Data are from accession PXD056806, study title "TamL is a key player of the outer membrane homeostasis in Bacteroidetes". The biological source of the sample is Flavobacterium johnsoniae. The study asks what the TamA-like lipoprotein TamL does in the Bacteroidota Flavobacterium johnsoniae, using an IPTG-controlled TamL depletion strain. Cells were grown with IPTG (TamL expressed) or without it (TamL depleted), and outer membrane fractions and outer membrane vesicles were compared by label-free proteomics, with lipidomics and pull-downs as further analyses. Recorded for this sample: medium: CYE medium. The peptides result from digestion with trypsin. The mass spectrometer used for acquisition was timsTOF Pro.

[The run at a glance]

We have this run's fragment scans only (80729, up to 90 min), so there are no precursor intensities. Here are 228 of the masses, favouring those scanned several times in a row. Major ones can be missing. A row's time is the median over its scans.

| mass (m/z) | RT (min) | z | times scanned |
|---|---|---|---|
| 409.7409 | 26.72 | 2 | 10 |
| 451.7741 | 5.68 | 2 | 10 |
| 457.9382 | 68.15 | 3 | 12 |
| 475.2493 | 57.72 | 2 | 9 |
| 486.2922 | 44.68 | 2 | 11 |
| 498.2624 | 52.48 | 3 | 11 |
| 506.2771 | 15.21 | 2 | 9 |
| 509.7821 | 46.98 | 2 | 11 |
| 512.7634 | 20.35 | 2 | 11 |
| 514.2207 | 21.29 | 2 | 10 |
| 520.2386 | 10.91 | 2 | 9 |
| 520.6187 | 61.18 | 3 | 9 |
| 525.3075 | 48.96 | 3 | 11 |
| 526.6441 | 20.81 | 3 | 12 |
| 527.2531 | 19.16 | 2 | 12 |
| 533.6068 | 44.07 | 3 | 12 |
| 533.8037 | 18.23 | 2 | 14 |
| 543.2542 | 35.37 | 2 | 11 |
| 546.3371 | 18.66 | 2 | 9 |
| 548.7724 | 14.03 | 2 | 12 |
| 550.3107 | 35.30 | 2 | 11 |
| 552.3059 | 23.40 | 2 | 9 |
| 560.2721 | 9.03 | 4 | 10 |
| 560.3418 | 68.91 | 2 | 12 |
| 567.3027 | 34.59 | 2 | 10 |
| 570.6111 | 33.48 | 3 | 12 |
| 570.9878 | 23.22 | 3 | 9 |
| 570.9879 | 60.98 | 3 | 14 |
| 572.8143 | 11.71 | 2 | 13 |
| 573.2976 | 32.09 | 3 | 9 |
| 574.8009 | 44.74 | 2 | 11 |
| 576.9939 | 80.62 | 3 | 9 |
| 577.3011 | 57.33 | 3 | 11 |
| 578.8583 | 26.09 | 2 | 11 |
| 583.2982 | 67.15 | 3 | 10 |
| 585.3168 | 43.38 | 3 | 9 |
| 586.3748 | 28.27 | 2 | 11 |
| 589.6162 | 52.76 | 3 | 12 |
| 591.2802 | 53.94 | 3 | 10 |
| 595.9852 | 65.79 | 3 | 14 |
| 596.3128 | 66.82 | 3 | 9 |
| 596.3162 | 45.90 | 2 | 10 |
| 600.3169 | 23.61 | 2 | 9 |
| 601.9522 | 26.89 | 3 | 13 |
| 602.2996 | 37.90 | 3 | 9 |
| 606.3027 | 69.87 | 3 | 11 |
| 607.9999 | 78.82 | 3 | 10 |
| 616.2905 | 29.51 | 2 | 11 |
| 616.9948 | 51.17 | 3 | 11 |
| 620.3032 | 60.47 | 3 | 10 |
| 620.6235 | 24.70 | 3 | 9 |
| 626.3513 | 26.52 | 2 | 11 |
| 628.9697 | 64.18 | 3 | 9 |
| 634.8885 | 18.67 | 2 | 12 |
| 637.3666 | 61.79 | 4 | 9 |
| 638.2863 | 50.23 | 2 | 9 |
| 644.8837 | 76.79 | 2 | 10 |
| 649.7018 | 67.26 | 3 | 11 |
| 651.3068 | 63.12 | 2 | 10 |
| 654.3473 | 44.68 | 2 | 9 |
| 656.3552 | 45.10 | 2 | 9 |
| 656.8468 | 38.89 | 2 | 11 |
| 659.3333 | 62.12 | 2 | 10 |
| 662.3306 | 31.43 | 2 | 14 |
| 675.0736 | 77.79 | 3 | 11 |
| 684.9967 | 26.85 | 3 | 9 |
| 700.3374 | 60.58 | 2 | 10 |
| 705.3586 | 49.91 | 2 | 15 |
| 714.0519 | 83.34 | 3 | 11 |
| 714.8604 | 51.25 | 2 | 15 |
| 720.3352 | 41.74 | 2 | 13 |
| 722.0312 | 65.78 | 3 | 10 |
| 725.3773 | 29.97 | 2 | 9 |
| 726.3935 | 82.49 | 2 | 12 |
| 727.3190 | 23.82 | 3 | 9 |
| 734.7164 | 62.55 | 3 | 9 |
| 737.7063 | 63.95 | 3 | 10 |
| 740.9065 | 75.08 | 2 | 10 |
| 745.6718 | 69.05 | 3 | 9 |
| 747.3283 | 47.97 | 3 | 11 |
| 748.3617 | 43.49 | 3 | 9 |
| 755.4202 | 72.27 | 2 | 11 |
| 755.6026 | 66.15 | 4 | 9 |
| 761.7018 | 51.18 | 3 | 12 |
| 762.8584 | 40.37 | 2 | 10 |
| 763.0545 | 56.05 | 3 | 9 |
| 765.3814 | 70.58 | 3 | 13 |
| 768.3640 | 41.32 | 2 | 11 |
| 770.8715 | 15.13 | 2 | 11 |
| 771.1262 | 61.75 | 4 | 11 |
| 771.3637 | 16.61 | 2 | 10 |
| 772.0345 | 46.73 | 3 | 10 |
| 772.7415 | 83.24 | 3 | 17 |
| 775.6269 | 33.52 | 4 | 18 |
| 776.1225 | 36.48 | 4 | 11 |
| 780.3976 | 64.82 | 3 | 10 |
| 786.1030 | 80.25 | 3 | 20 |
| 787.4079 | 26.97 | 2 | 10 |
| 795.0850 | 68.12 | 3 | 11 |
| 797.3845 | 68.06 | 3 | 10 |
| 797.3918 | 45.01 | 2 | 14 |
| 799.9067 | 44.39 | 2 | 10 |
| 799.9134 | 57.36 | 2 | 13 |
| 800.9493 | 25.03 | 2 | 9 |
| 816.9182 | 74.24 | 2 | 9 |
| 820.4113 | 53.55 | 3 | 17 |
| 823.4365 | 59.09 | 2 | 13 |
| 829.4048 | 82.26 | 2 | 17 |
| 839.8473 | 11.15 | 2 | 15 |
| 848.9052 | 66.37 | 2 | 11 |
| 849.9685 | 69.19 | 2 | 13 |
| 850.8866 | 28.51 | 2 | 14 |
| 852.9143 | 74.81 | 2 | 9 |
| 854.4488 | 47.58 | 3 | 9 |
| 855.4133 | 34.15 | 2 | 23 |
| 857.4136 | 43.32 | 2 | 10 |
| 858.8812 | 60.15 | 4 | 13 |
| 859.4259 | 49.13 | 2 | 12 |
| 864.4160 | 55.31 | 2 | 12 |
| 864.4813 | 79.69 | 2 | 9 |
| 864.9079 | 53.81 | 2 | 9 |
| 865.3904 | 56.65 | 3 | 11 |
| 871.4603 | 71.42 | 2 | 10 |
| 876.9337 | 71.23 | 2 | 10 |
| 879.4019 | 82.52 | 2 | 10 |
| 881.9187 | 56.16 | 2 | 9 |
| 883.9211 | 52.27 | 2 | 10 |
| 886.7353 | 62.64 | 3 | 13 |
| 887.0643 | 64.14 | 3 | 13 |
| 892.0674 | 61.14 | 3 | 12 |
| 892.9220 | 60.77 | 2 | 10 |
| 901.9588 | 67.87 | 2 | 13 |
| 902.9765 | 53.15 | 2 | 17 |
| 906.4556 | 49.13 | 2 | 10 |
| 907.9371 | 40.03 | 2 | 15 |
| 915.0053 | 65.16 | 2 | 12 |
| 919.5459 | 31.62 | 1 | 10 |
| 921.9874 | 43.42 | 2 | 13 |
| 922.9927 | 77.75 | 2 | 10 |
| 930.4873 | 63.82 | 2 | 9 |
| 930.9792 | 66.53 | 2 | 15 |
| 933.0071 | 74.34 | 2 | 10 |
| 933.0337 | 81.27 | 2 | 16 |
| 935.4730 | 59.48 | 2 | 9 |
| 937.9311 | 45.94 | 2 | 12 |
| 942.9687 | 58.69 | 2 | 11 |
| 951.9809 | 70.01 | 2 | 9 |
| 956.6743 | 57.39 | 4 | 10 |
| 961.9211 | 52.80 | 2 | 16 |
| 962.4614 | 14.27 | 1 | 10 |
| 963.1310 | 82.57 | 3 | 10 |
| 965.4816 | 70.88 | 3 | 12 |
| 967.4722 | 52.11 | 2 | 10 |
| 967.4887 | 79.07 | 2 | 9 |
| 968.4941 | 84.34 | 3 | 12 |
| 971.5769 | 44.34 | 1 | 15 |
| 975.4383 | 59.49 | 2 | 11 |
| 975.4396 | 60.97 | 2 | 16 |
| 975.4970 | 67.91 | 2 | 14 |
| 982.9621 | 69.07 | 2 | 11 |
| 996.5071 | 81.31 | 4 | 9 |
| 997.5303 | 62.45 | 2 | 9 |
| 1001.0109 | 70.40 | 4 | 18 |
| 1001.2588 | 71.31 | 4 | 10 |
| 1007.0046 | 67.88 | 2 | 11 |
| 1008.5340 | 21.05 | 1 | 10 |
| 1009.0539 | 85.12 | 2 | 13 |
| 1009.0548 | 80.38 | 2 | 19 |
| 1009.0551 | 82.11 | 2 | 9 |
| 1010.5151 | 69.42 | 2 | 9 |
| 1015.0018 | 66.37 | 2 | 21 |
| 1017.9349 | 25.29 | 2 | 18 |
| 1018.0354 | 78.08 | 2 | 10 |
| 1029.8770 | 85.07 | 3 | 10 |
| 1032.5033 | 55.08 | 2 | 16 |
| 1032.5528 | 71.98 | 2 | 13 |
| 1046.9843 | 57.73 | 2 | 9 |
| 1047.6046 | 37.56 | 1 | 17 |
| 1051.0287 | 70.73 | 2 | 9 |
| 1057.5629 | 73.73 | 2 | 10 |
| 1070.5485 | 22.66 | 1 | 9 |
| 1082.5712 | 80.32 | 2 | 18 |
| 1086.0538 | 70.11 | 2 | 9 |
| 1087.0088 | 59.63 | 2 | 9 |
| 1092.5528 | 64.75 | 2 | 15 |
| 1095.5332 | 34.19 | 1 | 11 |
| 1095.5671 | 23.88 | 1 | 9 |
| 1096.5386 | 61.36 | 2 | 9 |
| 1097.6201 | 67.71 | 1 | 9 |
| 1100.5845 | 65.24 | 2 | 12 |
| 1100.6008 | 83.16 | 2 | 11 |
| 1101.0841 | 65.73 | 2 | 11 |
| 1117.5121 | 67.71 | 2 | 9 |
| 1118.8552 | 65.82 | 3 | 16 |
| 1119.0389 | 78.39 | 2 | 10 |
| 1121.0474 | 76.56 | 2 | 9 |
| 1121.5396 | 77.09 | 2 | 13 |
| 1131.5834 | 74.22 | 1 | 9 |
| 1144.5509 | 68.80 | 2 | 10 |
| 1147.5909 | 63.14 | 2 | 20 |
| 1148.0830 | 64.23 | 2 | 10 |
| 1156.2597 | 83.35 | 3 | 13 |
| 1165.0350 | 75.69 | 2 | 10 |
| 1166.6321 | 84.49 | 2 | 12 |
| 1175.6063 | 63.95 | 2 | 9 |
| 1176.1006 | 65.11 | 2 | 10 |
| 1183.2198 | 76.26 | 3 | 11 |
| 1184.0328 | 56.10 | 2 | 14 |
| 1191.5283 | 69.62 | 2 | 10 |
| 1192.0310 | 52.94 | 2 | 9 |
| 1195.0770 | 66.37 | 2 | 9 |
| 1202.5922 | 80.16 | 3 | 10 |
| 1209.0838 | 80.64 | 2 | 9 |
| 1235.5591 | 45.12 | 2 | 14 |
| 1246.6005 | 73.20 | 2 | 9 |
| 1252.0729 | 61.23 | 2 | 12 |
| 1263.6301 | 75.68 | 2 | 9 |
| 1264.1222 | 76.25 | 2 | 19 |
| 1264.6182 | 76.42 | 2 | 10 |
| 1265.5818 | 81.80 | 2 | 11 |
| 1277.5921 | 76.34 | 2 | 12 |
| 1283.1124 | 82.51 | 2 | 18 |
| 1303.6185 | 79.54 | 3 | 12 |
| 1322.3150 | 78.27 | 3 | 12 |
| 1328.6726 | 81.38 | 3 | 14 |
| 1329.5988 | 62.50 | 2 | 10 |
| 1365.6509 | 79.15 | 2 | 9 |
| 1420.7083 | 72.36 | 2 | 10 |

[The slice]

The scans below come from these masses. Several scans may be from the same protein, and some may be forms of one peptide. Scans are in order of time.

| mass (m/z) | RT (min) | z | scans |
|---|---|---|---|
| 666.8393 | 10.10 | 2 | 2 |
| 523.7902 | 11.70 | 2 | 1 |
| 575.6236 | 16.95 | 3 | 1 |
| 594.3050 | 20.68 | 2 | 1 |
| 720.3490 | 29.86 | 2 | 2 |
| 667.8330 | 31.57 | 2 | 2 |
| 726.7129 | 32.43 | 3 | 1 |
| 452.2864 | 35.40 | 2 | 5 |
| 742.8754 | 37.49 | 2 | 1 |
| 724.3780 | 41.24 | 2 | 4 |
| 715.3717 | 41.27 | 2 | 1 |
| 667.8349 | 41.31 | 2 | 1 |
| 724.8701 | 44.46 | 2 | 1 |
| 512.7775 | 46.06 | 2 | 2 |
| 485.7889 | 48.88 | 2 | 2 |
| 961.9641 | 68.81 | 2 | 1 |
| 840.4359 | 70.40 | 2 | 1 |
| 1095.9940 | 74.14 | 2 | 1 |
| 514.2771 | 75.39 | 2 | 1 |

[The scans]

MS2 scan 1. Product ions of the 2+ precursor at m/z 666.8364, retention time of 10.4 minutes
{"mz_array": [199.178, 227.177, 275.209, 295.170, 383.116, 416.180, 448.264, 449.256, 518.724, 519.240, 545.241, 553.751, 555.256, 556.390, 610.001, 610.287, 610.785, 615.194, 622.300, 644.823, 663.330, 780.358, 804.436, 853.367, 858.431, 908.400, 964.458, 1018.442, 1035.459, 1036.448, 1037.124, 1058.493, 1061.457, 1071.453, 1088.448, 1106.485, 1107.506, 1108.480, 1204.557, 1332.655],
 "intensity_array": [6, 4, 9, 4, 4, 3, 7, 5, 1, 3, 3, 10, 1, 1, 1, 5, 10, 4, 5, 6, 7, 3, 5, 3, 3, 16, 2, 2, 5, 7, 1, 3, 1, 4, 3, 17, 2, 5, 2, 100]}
Leading candidate: LLAQEDTDGDKK
Posterior probability: 0.90
Other possibilities: none in contention
Fragment matches: {"1332.655": "prec", "1106.485": "y10", "553.751": "y10 2+", "275.209": "y2", "663.330": "y6", "199.178": "a2", "1035.459": "y9", "610.287": "y11 2+", "227.177": "b2", "416.180": "int(DGDK)", "545.241": "y10-NH3 2+", "1018.442": "y9-NH3"}

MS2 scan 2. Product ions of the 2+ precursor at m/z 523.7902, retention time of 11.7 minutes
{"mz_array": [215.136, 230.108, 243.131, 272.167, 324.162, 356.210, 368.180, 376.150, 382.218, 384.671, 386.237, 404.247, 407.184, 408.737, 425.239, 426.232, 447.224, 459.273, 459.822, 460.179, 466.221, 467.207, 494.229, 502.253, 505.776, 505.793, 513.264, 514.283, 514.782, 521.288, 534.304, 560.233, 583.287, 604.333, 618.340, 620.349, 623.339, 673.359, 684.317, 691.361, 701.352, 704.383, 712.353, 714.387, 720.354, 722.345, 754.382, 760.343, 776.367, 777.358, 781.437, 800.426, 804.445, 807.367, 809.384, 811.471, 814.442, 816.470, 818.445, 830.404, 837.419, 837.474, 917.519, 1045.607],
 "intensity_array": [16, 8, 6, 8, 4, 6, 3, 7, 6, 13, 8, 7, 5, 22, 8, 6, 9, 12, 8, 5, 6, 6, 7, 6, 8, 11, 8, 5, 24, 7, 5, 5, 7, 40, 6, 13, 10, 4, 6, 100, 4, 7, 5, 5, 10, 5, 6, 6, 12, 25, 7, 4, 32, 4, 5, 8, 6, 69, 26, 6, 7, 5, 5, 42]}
Leading candidate: EILSAEEKK
Posterior probability: 0.99
Other possibilities: none in contention
Fragment matches: {"691.361": "y6", "604.333": "y5", "804.445": "y7", "514.782": "prec-H2O 2+", "215.136": "a2", "459.273": "y8 2+", "425.239": "b4-H2O", "386.237": "y3-H2O", "404.247": "y3", "243.131": "b2", "917.519": "y8", "514.283": "b5", "673.359": "y6-H2O"}

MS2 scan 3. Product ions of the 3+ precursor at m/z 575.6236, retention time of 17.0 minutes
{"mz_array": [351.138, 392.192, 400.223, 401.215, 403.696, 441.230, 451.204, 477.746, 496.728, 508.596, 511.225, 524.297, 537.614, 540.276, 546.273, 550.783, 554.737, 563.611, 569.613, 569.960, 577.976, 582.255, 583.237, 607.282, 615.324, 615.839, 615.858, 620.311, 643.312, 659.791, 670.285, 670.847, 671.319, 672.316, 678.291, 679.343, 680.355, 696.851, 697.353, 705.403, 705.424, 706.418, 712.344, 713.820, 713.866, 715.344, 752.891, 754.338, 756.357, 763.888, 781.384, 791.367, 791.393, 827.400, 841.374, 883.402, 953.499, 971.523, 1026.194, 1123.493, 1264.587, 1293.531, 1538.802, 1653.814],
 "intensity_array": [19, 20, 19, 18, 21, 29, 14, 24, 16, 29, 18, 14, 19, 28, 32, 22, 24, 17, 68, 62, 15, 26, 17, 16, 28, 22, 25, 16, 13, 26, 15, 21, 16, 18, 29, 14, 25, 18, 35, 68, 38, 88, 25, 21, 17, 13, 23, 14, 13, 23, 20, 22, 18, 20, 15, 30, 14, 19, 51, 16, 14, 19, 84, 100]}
Leading candidate: ADYFKEEHSTELKK
Posterior probability: 0.90
Other possibilities: none in contention
Fragment matches: {"1653.814": "y13", "1538.802": "y12", "569.613": "prec-H2O 3+", "705.424": "y6", "477.746": "y8-NH3 2+", "550.783": "y9 2+", "827.400": "y13 2+", "971.523": "y8", "607.282": "b5-H2O", "754.338": "b6", "953.499": "y8-H2O"}

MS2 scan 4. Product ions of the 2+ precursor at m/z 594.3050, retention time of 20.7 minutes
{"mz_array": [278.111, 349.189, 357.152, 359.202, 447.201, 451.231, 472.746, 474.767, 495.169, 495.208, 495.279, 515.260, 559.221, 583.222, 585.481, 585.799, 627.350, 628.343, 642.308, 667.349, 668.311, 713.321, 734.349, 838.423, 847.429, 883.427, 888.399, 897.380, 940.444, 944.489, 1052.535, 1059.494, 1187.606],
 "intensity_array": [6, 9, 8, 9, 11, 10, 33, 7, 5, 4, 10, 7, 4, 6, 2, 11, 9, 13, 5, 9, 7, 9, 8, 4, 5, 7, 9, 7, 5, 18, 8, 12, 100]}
Leading candidate: KDPISNPMGTK
Posterior probability: 0.99
Other possibilities: none in contention
Fragment matches: {"1187.606": "prec", "472.746": "y9 2+", "944.489": "y9", "1059.494": "y10", "585.799": "prec-NH3 2+", "734.349": "y7", "883.427": "b8", "515.260": "y5-H2O", "847.429": "y8", "940.444": "b9"}

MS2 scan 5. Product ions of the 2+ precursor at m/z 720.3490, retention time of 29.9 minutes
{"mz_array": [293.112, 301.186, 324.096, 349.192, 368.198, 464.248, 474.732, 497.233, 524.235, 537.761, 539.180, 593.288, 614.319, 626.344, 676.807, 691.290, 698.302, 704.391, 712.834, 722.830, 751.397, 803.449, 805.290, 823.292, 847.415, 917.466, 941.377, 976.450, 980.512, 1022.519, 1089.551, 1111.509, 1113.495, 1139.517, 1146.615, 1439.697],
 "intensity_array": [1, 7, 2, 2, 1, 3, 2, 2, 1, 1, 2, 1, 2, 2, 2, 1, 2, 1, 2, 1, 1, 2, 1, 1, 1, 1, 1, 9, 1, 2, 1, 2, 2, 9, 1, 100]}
Leading candidate: MYARPIDEYPGK
Posterior probability: 0.90
Other possibilities: none in contention
Fragment matches: {"1439.697": "prec", "976.450": "b8", "1139.517": "b9", "301.186": "y3", "464.248": "y4", "593.288": "y5", "847.415": "b7", "691.290": "y6-NH3"}

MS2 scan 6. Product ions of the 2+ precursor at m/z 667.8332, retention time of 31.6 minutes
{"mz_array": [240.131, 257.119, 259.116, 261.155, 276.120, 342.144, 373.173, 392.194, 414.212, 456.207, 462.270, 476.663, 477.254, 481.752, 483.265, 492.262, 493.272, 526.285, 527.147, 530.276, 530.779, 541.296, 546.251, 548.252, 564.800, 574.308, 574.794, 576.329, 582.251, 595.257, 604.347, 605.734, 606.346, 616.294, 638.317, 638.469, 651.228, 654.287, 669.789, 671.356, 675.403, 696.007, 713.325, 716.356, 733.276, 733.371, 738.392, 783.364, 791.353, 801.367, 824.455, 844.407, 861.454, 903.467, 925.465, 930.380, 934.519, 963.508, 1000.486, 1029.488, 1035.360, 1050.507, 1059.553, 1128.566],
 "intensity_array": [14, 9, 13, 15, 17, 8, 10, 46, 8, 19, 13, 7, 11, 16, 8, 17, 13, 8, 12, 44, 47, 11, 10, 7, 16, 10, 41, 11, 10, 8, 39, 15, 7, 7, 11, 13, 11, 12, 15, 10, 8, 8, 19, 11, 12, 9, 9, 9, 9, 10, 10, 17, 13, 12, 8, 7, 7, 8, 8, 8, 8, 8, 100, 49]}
Leading candidate: STSPTQEIVMNK
Posterior probability: 0.99
Other possibilities: none in contention
Fragment matches: {"1059.553": "y9", "1128.566": "y10-H2O", "530.779": "y9 2+ isotope", "392.194": "y3", "530.276": "y9 2+", "604.347": "y5", "456.207": "b5-H2O", "844.407": "b8", "276.120": "b3", "564.800": "y10-H2O 2+", "481.752": "y8 2+", "261.155": "y2", "861.454": "y7", "716.356": "y6-NH3", "373.173": "b4", "925.465": "b9-H2O"}

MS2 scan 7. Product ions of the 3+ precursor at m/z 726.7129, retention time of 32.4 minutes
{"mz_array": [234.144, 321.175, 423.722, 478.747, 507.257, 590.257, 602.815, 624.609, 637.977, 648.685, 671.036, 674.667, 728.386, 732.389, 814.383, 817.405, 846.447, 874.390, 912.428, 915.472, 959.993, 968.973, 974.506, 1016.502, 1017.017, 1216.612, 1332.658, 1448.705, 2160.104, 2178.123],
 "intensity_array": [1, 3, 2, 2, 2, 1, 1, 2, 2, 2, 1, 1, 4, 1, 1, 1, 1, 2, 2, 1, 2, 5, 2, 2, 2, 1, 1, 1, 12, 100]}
Leading candidate: KLNYAEKDLEQNKPWSSK
Posterior probability: 0.90
Other possibilities: none in contention
Fragment matches: {"2178.123": "prec", "968.973": "y16 2+", "321.175": "y3", "423.722": "y7 2+", "507.257": "y4", "478.747": "y8-H2O 2+", "974.506": "y8", "1017.017": "y17-NH3 2+", "1016.502": "b17 2+", "846.447": "y7", "602.815": "b10 2+", "1216.612": "y10", "234.144": "y2", "1332.658": "b11"}

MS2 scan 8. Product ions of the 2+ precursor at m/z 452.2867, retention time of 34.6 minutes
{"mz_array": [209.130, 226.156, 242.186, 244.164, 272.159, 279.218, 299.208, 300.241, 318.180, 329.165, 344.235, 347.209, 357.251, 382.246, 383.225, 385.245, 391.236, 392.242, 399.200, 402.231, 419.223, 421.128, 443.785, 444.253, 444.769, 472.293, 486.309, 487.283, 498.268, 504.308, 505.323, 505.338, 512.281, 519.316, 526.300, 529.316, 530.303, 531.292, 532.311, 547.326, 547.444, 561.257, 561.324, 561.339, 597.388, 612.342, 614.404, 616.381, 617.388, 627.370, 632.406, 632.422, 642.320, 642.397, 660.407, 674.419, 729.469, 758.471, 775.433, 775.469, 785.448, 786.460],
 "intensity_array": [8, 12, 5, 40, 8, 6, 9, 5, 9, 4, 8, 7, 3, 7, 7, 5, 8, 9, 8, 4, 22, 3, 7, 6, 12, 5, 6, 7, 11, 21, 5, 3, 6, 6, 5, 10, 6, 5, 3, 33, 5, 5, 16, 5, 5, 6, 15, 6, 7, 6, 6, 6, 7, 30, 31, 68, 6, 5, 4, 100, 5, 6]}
Leading candidate: KTIGFLPK
Posterior probability: 0.99
Other possibilities: none in contention
Fragment matches: {"775.469": "y7", "674.419": "y6", "244.164": "y2", "547.326": "b5", "660.407": "b6", "642.397": "b6-H2O", "226.156": "y2-H2O", "529.316": "b5-H2O", "318.180": "int(IGF)", "272.159": "int(TIG)", "382.246": "b4-H2O", "383.225": "b4-NH3", "487.283": "y4-NH3", "530.303": "b5-NH3", "486.309": "y4-H2O", "561.339": "y5", "357.251": "y3"}

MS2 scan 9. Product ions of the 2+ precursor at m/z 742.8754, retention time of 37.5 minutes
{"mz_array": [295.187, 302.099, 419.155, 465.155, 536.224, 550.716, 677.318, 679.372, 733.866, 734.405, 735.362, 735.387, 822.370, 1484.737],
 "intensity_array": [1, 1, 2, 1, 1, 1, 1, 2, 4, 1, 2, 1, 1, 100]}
Leading candidate: EGDYVNKGQSLFK
Posterior probability: 0.90
Other possibilities: none in contention
Fragment matches: {"1484.737": "prec", "733.866": "prec-H2O 2+", "679.372": "y6", "465.155": "b4", "302.099": "b3"}

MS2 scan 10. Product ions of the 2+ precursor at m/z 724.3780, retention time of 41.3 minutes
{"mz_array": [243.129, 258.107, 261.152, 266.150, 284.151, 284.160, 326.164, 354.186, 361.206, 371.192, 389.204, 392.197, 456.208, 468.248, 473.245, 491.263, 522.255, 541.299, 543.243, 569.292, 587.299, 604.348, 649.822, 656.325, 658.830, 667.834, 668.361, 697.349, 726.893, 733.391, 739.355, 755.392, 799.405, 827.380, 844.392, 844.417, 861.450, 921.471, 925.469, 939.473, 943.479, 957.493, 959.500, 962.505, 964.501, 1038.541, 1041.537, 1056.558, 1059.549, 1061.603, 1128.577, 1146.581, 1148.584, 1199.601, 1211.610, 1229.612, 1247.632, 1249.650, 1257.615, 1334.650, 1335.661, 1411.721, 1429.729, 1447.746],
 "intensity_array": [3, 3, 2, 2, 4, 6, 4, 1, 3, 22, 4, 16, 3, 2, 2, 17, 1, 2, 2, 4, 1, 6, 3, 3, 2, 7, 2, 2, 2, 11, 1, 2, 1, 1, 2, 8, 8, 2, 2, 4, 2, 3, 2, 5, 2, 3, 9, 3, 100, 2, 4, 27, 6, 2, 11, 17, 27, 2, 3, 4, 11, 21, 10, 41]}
Against scan 6, this peptide measures about 113.09 Da heavier. Recurring here: scan 6's y2, y3, y5, y7 and y9. Moved by the same mass: scan 6's b3 to 389.204 (b4 here), b8 to 957.493 (b9 here).
Leading candidate: ISTSPTQEIVMNK
Posterior probability: 0.99
Other possibilities: none in contention
Fragment matches: {"1059.549": "y9", "1447.746": "prec", "1146.581": "y10", "1247.632": "y11", "371.192": "b4-H2O", "491.263": "y4", "1229.612": "y11-H2O", "392.197": "y3", "733.391": "y6", "1041.537": "y9-H2O", "844.417": "b8", "861.450": "y7", "667.834": "y12 2+", "604.348": "y5", "284.160": "b3-H2O", "962.505": "y8", "389.204": "b4", "1128.577": "y10-H2O", "569.292": "b6-H2O", "939.473": "b9-H2O", "1334.650": "y12", "258.107": "int(QE)", "1038.541": "b10-H2O", "361.206": "a4", "456.208": "int(PTQE)", "1056.558": "b10", "957.493": "b9", "697.349": "b7-H2O", "668.361": "int(PTQEIV)", "468.248": "b5-H2O", "658.830": "y12-H2O 2+", "261.152": "y2", "473.245": "y8-NH3 2+", "587.299": "b6", "827.380": "b8-NH3"}

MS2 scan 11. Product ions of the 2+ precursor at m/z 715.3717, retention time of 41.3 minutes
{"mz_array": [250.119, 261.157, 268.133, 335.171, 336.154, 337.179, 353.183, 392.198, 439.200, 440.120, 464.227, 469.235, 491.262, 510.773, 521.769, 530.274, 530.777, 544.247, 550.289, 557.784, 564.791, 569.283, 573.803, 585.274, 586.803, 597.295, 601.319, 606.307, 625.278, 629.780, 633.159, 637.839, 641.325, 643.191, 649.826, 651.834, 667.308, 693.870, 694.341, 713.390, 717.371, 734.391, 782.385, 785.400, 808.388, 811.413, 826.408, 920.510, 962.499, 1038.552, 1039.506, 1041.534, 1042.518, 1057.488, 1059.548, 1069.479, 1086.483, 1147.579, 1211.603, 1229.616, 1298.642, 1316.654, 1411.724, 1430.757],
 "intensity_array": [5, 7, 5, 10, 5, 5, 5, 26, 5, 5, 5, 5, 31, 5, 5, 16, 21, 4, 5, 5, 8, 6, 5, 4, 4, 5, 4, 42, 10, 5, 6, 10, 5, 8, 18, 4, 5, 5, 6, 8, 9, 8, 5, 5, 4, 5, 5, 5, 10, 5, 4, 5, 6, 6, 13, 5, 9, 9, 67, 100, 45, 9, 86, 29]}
Compared with scan 10, the neutral mass is about 18.01 Da lighter. Shared peaks include scan 10's y2, y3, y4, y8 and y9. Shifted by that mass: scan 10's b6 to 569.283, b8 to 826.408, b10 to 1038.552, y11 to 1229.616, y12 to 1316.654.
Leading candidate: ISTS(-18.01)PTQEIVMNK
Posterior probability: 0.55
Other possibilities: IST(-18.01)SPTQEIVMNK (0.35)
The fragments leave the site open.
Fragment matches (best match): {"1229.616": "y11", "1211.603": "y11-H2O", "1298.642": "y12-H2O", "606.307": "y11-H2O 2+", "491.262": "y4", "392.198": "y3", "530.777": "y9 2+ isotope", "649.826": "y12-H2O 2+", "530.274": "y9 2+", "1059.548": "y9", "962.499": "y8", "1316.654": "y12", "564.791": "y10 2+", "261.157": "y2", "569.283": "b6", "1042.518": "y9-NH3", "826.408": "b8", "353.183": "b4-H2O", "521.769": "y9-NH3 2+", "1038.552": "b10", "1041.534": "y9-H2O", "808.388": "b8-H2O"}

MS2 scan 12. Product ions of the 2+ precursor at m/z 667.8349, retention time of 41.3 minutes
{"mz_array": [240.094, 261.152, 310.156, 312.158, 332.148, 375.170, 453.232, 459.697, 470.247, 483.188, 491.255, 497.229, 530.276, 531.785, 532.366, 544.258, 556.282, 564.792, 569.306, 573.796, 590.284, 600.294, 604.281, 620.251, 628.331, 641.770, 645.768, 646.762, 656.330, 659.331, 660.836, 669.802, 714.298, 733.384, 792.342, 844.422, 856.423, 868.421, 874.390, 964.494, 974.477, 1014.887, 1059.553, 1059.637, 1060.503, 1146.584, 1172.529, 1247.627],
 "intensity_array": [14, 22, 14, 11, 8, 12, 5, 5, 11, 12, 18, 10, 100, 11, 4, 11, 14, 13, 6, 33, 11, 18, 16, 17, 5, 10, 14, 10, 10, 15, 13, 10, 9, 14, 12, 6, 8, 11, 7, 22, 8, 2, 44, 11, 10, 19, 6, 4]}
The same precursor as scan 6, but 10 min later. Recurring here: that scan's b8, y2, y9 and y9 2+.
Leading candidate: STSPTQEIVMNK
Posterior probability: 0.99
Other possibilities: none in contention
Fragment matches: {"530.276": "y9 2+", "1059.553": "y9", "573.796": "y10 2+", "261.152": "y2", "1146.584": "y10", "491.255": "y4", "659.331": "prec-NH3 2+", "733.384": "y6", "564.792": "y10-H2O 2+", "375.170": "y3-NH3", "714.298": "b7-NH3", "844.422": "b8", "1247.627": "y11"}

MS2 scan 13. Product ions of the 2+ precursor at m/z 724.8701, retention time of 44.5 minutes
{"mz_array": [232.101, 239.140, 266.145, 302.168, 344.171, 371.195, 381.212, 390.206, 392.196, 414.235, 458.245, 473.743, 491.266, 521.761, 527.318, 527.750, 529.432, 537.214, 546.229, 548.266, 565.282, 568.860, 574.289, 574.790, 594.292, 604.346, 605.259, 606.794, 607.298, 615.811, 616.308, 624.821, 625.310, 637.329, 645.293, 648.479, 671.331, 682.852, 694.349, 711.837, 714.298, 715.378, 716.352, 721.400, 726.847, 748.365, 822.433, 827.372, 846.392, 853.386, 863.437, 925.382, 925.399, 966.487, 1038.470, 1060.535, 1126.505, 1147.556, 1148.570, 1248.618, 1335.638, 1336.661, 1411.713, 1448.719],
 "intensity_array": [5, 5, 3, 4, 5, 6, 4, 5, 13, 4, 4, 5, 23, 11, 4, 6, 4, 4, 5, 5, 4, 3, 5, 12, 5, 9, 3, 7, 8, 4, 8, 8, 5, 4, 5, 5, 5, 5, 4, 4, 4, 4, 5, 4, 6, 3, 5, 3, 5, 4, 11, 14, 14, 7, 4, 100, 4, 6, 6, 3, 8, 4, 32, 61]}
Against scan 10, this peptide measures about 0.98 Da heavier. Shared peaks include that scan's y3, y4 and y5. Moved by the same mass: that scan's y9 to 1060.535, y10 to 1147.556, y11 to 1248.618, y12 to 1335.638.
Leading candidate: ISTSPTQ(+0.98)EIVMNK
Posterior probability: 0.95
Other possibilities: none in contention
Fragment matches: {"1060.535": "y9", "491.266": "y4", "392.196": "y3", "521.761": "y9-H2O 2+", "604.346": "y5", "616.308": "y11-NH3 2+", "1335.638": "y12", "624.821": "y11 2+", "1147.556": "y10", "371.195": "b4-H2O", "574.289": "y10 2+", "716.352": "b7", "565.282": "y10-H2O 2+", "615.811": "y11-H2O 2+", "302.168": "b3", "458.245": "int(IVMN)", "715.378": "y6-H2O", "827.372": "b8-H2O", "1248.618": "y11"}

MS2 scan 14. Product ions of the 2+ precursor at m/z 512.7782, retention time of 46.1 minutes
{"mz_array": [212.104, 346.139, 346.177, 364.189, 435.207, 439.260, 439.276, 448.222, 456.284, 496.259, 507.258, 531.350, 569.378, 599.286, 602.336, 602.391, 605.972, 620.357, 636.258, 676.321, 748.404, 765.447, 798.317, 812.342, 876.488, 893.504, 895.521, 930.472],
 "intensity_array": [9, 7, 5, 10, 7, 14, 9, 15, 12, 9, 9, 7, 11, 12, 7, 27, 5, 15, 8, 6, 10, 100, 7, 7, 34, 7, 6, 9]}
Leading candidate: MQYAASLIK
Posterior probability: 0.99
Other possibilities: none in contention
Fragment matches: {"765.447": "y7", "876.488": "y8-NH3", "602.391": "y6", "531.350": "y5", "893.504": "y8"}

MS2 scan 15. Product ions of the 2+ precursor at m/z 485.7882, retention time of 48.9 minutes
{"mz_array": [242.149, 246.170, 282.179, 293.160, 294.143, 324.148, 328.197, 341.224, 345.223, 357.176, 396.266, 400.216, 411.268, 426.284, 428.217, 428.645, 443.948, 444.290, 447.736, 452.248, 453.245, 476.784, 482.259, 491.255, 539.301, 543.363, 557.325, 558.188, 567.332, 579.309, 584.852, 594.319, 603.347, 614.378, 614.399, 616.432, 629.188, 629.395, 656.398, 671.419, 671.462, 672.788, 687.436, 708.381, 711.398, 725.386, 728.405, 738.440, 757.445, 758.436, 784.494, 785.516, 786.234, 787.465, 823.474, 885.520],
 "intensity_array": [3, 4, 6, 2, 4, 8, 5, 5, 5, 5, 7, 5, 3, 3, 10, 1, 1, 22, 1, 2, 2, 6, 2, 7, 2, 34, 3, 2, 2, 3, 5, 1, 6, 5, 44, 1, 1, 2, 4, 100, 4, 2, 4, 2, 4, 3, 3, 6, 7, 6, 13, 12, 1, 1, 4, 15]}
Leading candidate: GEIGAVVLGR
Posterior probability: 0.99
Other possibilities: none in contention
Fragment matches: {"671.419": "y7", "614.399": "y6", "543.363": "y5", "444.290": "y4", "784.494": "y8", "428.217": "b5", "476.784": "prec-H2O 2+", "345.223": "y3", "328.197": "y3-NH3", "357.176": "b4", "400.216": "a5", "242.149": "int(IGA)", "426.284": "y4-H2O"}

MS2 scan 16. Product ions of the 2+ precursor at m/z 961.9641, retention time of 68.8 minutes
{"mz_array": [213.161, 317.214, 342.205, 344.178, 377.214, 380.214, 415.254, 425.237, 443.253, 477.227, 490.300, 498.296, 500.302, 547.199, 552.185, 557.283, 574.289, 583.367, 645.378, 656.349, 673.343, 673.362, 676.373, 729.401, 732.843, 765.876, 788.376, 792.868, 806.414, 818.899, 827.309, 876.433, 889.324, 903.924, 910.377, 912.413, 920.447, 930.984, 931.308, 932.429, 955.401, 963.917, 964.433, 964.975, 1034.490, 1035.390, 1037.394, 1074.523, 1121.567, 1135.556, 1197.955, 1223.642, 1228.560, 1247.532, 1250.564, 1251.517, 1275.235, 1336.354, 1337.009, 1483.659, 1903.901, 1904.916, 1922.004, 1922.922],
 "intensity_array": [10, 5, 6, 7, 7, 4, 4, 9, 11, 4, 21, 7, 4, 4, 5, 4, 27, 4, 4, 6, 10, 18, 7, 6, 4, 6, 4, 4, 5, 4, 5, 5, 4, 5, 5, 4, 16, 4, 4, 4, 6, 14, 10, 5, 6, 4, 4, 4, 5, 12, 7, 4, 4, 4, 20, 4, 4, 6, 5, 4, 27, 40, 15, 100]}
Leading candidate: VLETMVDTNDEWITTR
Posterior probability: 0.99
Other possibilities: none in contention
Fragment matches: {"1922.922": "prec", "574.289": "b5", "490.300": "y4", "1250.564": "y10", "673.362": "b6", "920.447": "y7", "1135.556": "y9", "443.253": "b4", "213.161": "b2", "425.237": "b4-H2O", "676.373": "y5", "377.214": "y3", "1034.490": "y8", "342.205": "b3", "903.924": "y15-NH3 2+", "788.376": "b7", "912.413": "y15 2+", "415.254": "a4", "1247.532": "b11"}

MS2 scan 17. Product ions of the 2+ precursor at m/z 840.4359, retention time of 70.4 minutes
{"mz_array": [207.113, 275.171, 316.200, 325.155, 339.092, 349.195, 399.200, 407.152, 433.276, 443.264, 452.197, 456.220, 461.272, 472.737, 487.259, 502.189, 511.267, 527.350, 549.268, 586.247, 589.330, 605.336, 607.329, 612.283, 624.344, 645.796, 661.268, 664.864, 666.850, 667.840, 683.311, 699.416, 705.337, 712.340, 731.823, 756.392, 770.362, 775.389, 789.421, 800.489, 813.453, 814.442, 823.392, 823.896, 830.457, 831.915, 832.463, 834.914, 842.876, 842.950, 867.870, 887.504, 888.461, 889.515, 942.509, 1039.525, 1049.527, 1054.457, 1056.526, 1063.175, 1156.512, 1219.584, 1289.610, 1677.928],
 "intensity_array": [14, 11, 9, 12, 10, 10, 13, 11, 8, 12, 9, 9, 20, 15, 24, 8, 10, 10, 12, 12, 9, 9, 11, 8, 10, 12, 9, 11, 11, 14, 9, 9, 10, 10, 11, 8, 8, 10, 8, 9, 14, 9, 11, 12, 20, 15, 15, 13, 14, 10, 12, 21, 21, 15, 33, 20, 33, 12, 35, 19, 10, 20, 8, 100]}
Leading candidate: SFLLYDQDGNPAVIK
Posterior probability: 0.90
Other possibilities: none in contention
Fragment matches: {"1056.526": "y10", "1039.525": "y10-NH3", "1219.584": "y11", "461.272": "b4", "831.915": "prec-NH3 2+", "813.453": "y8", "207.113": "a2", "443.264": "b4-H2O", "666.850": "y12 2+", "624.344": "b5", "527.350": "y5", "433.276": "a4"}

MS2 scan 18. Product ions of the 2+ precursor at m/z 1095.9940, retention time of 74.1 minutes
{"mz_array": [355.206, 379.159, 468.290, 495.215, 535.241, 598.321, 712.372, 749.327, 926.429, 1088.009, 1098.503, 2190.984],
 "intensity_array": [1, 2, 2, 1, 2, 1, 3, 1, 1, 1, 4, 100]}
Leading candidate: GPGEATGSFALEC(+57.02)AMDELAHK
Posterior probability: 0.60
Other possibilities: none in contention
Fragment matches: {"2190.984": "prec", "712.372": "y6", "468.290": "y4", "355.206": "y3", "495.215": "b6-H2O"}

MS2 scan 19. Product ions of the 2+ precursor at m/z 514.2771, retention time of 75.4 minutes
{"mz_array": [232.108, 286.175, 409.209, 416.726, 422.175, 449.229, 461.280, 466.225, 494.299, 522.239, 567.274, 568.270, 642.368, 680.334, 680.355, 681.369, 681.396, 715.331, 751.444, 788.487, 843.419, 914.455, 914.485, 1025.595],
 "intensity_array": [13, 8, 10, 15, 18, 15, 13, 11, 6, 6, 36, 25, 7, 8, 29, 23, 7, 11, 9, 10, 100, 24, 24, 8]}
Leading candidate: LAYITGFDK
Posterior probability: 0.99
Other possibilities: none in contention
Fragment matches: {"843.419": "y7", "567.274": "y5", "680.355": "y6", "914.455": "y8", "461.280": "b4", "466.225": "y4", "409.209": "y3"}

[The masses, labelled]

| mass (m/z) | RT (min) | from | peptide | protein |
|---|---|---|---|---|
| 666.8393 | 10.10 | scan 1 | LLAQEDTDGDKK | Alpha,alpha-trehalase (A0A1M5H3G3) |
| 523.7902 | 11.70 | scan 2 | EILSAEEKK | hutU |
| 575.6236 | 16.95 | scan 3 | ADYFKEEHSTELKK | Xanthine dehydrogenase, molybdenum binding subunit apoprotein (A5FC64) |
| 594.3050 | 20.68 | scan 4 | KDPISNPMGTK | Xanthine dehydrogenase, molybdenum binding subunit apoprotein (A5FC64) |
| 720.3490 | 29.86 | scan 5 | MYARPIDEYPGK | hutU |
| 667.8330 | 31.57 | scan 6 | STSPTQEIVMNK | Peptidase family M28 (A0A1M5LFZ9) |
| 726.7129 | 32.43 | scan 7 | KLNYAEKDLEQNKPWSSK | Xanthine dehydrogenase, molybdenum binding subunit apoprotein (A5FC64) |
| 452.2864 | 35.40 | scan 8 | KTIGFLPK | Peptidase family M28 (A0A1M5LFZ9) |
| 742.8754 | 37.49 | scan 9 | EGDYVNKGQSLFK | Efflux transporter, RND family, MFP subunit (A5FEW7) |
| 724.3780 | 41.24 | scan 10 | ISTSPTQEIVMNK | Peptidase family M28 (A0A1M5LFZ9) |
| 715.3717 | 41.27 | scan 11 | ISTS(-18.01)PTQEIVMNK (site uncertain) | Peptidase family M28 (A0A1M5LFZ9) |
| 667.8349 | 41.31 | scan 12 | STSPTQEIVMNK | Peptidase family M28 (A0A1M5LFZ9) |
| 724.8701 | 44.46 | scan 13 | ISTSPTQ(+0.98)EIVMNK | Peptidase family M28 (A0A1M5LFZ9) |
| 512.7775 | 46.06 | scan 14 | MQYAASLIK | Xanthine dehydrogenase, molybdenum binding subunit apoprotein (A5FC64) |
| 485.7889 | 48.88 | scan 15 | GEIGAVVLGR | hutU |
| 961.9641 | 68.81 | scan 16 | VLETMVDTNDEWITTR | fabH |
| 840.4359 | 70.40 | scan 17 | SFLLYDQDGNPAVIK | Alpha,alpha-trehalase (A0A1M5H3G3) |
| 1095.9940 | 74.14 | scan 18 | GPGEATGSFALEC(+57.02)AMDELAHK (uncertain) | Xanthine dehydrogenase, molybdenum binding subunit apoprotein (A5FC64), if the peptide is right |
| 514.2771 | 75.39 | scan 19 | LAYITGFDK | Peptidase family M28 (A0A1M5LFZ9) |

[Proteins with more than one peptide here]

- Scans 1 and 17: 2 peptides of Alpha,alpha-trehalase (SAMN05444388_101688, A0A1M5H3G3). These scans cover residues 14-25 and 35-49 of its 621 residues.
- Scans 2, 5 and 15: 3 peptides of Urocanate hydratase (hutU, A5FIN3). These scans cover residues 33-41, 84-95 and 523-532 of its 658 residues.
- Scans 3, 4, 7 and 14: 4 peptides of Xanthine dehydrogenase, molybdenum binding subunit apoprotein (Fjoh_4200, A5FC64). These scans cover residues 114-136, 373-390 and 682-692 of its 733 residues. Scan 18 may belong here too.
- Scans 6, 8, 10, 11, 12, 13 and 19: 4 peptides of Peptidase family M28 (SAMN05444388_103440, A0A1M5LFZ9). These scans cover residues 218-226, 240-247 and 313-325 of its 325 residues.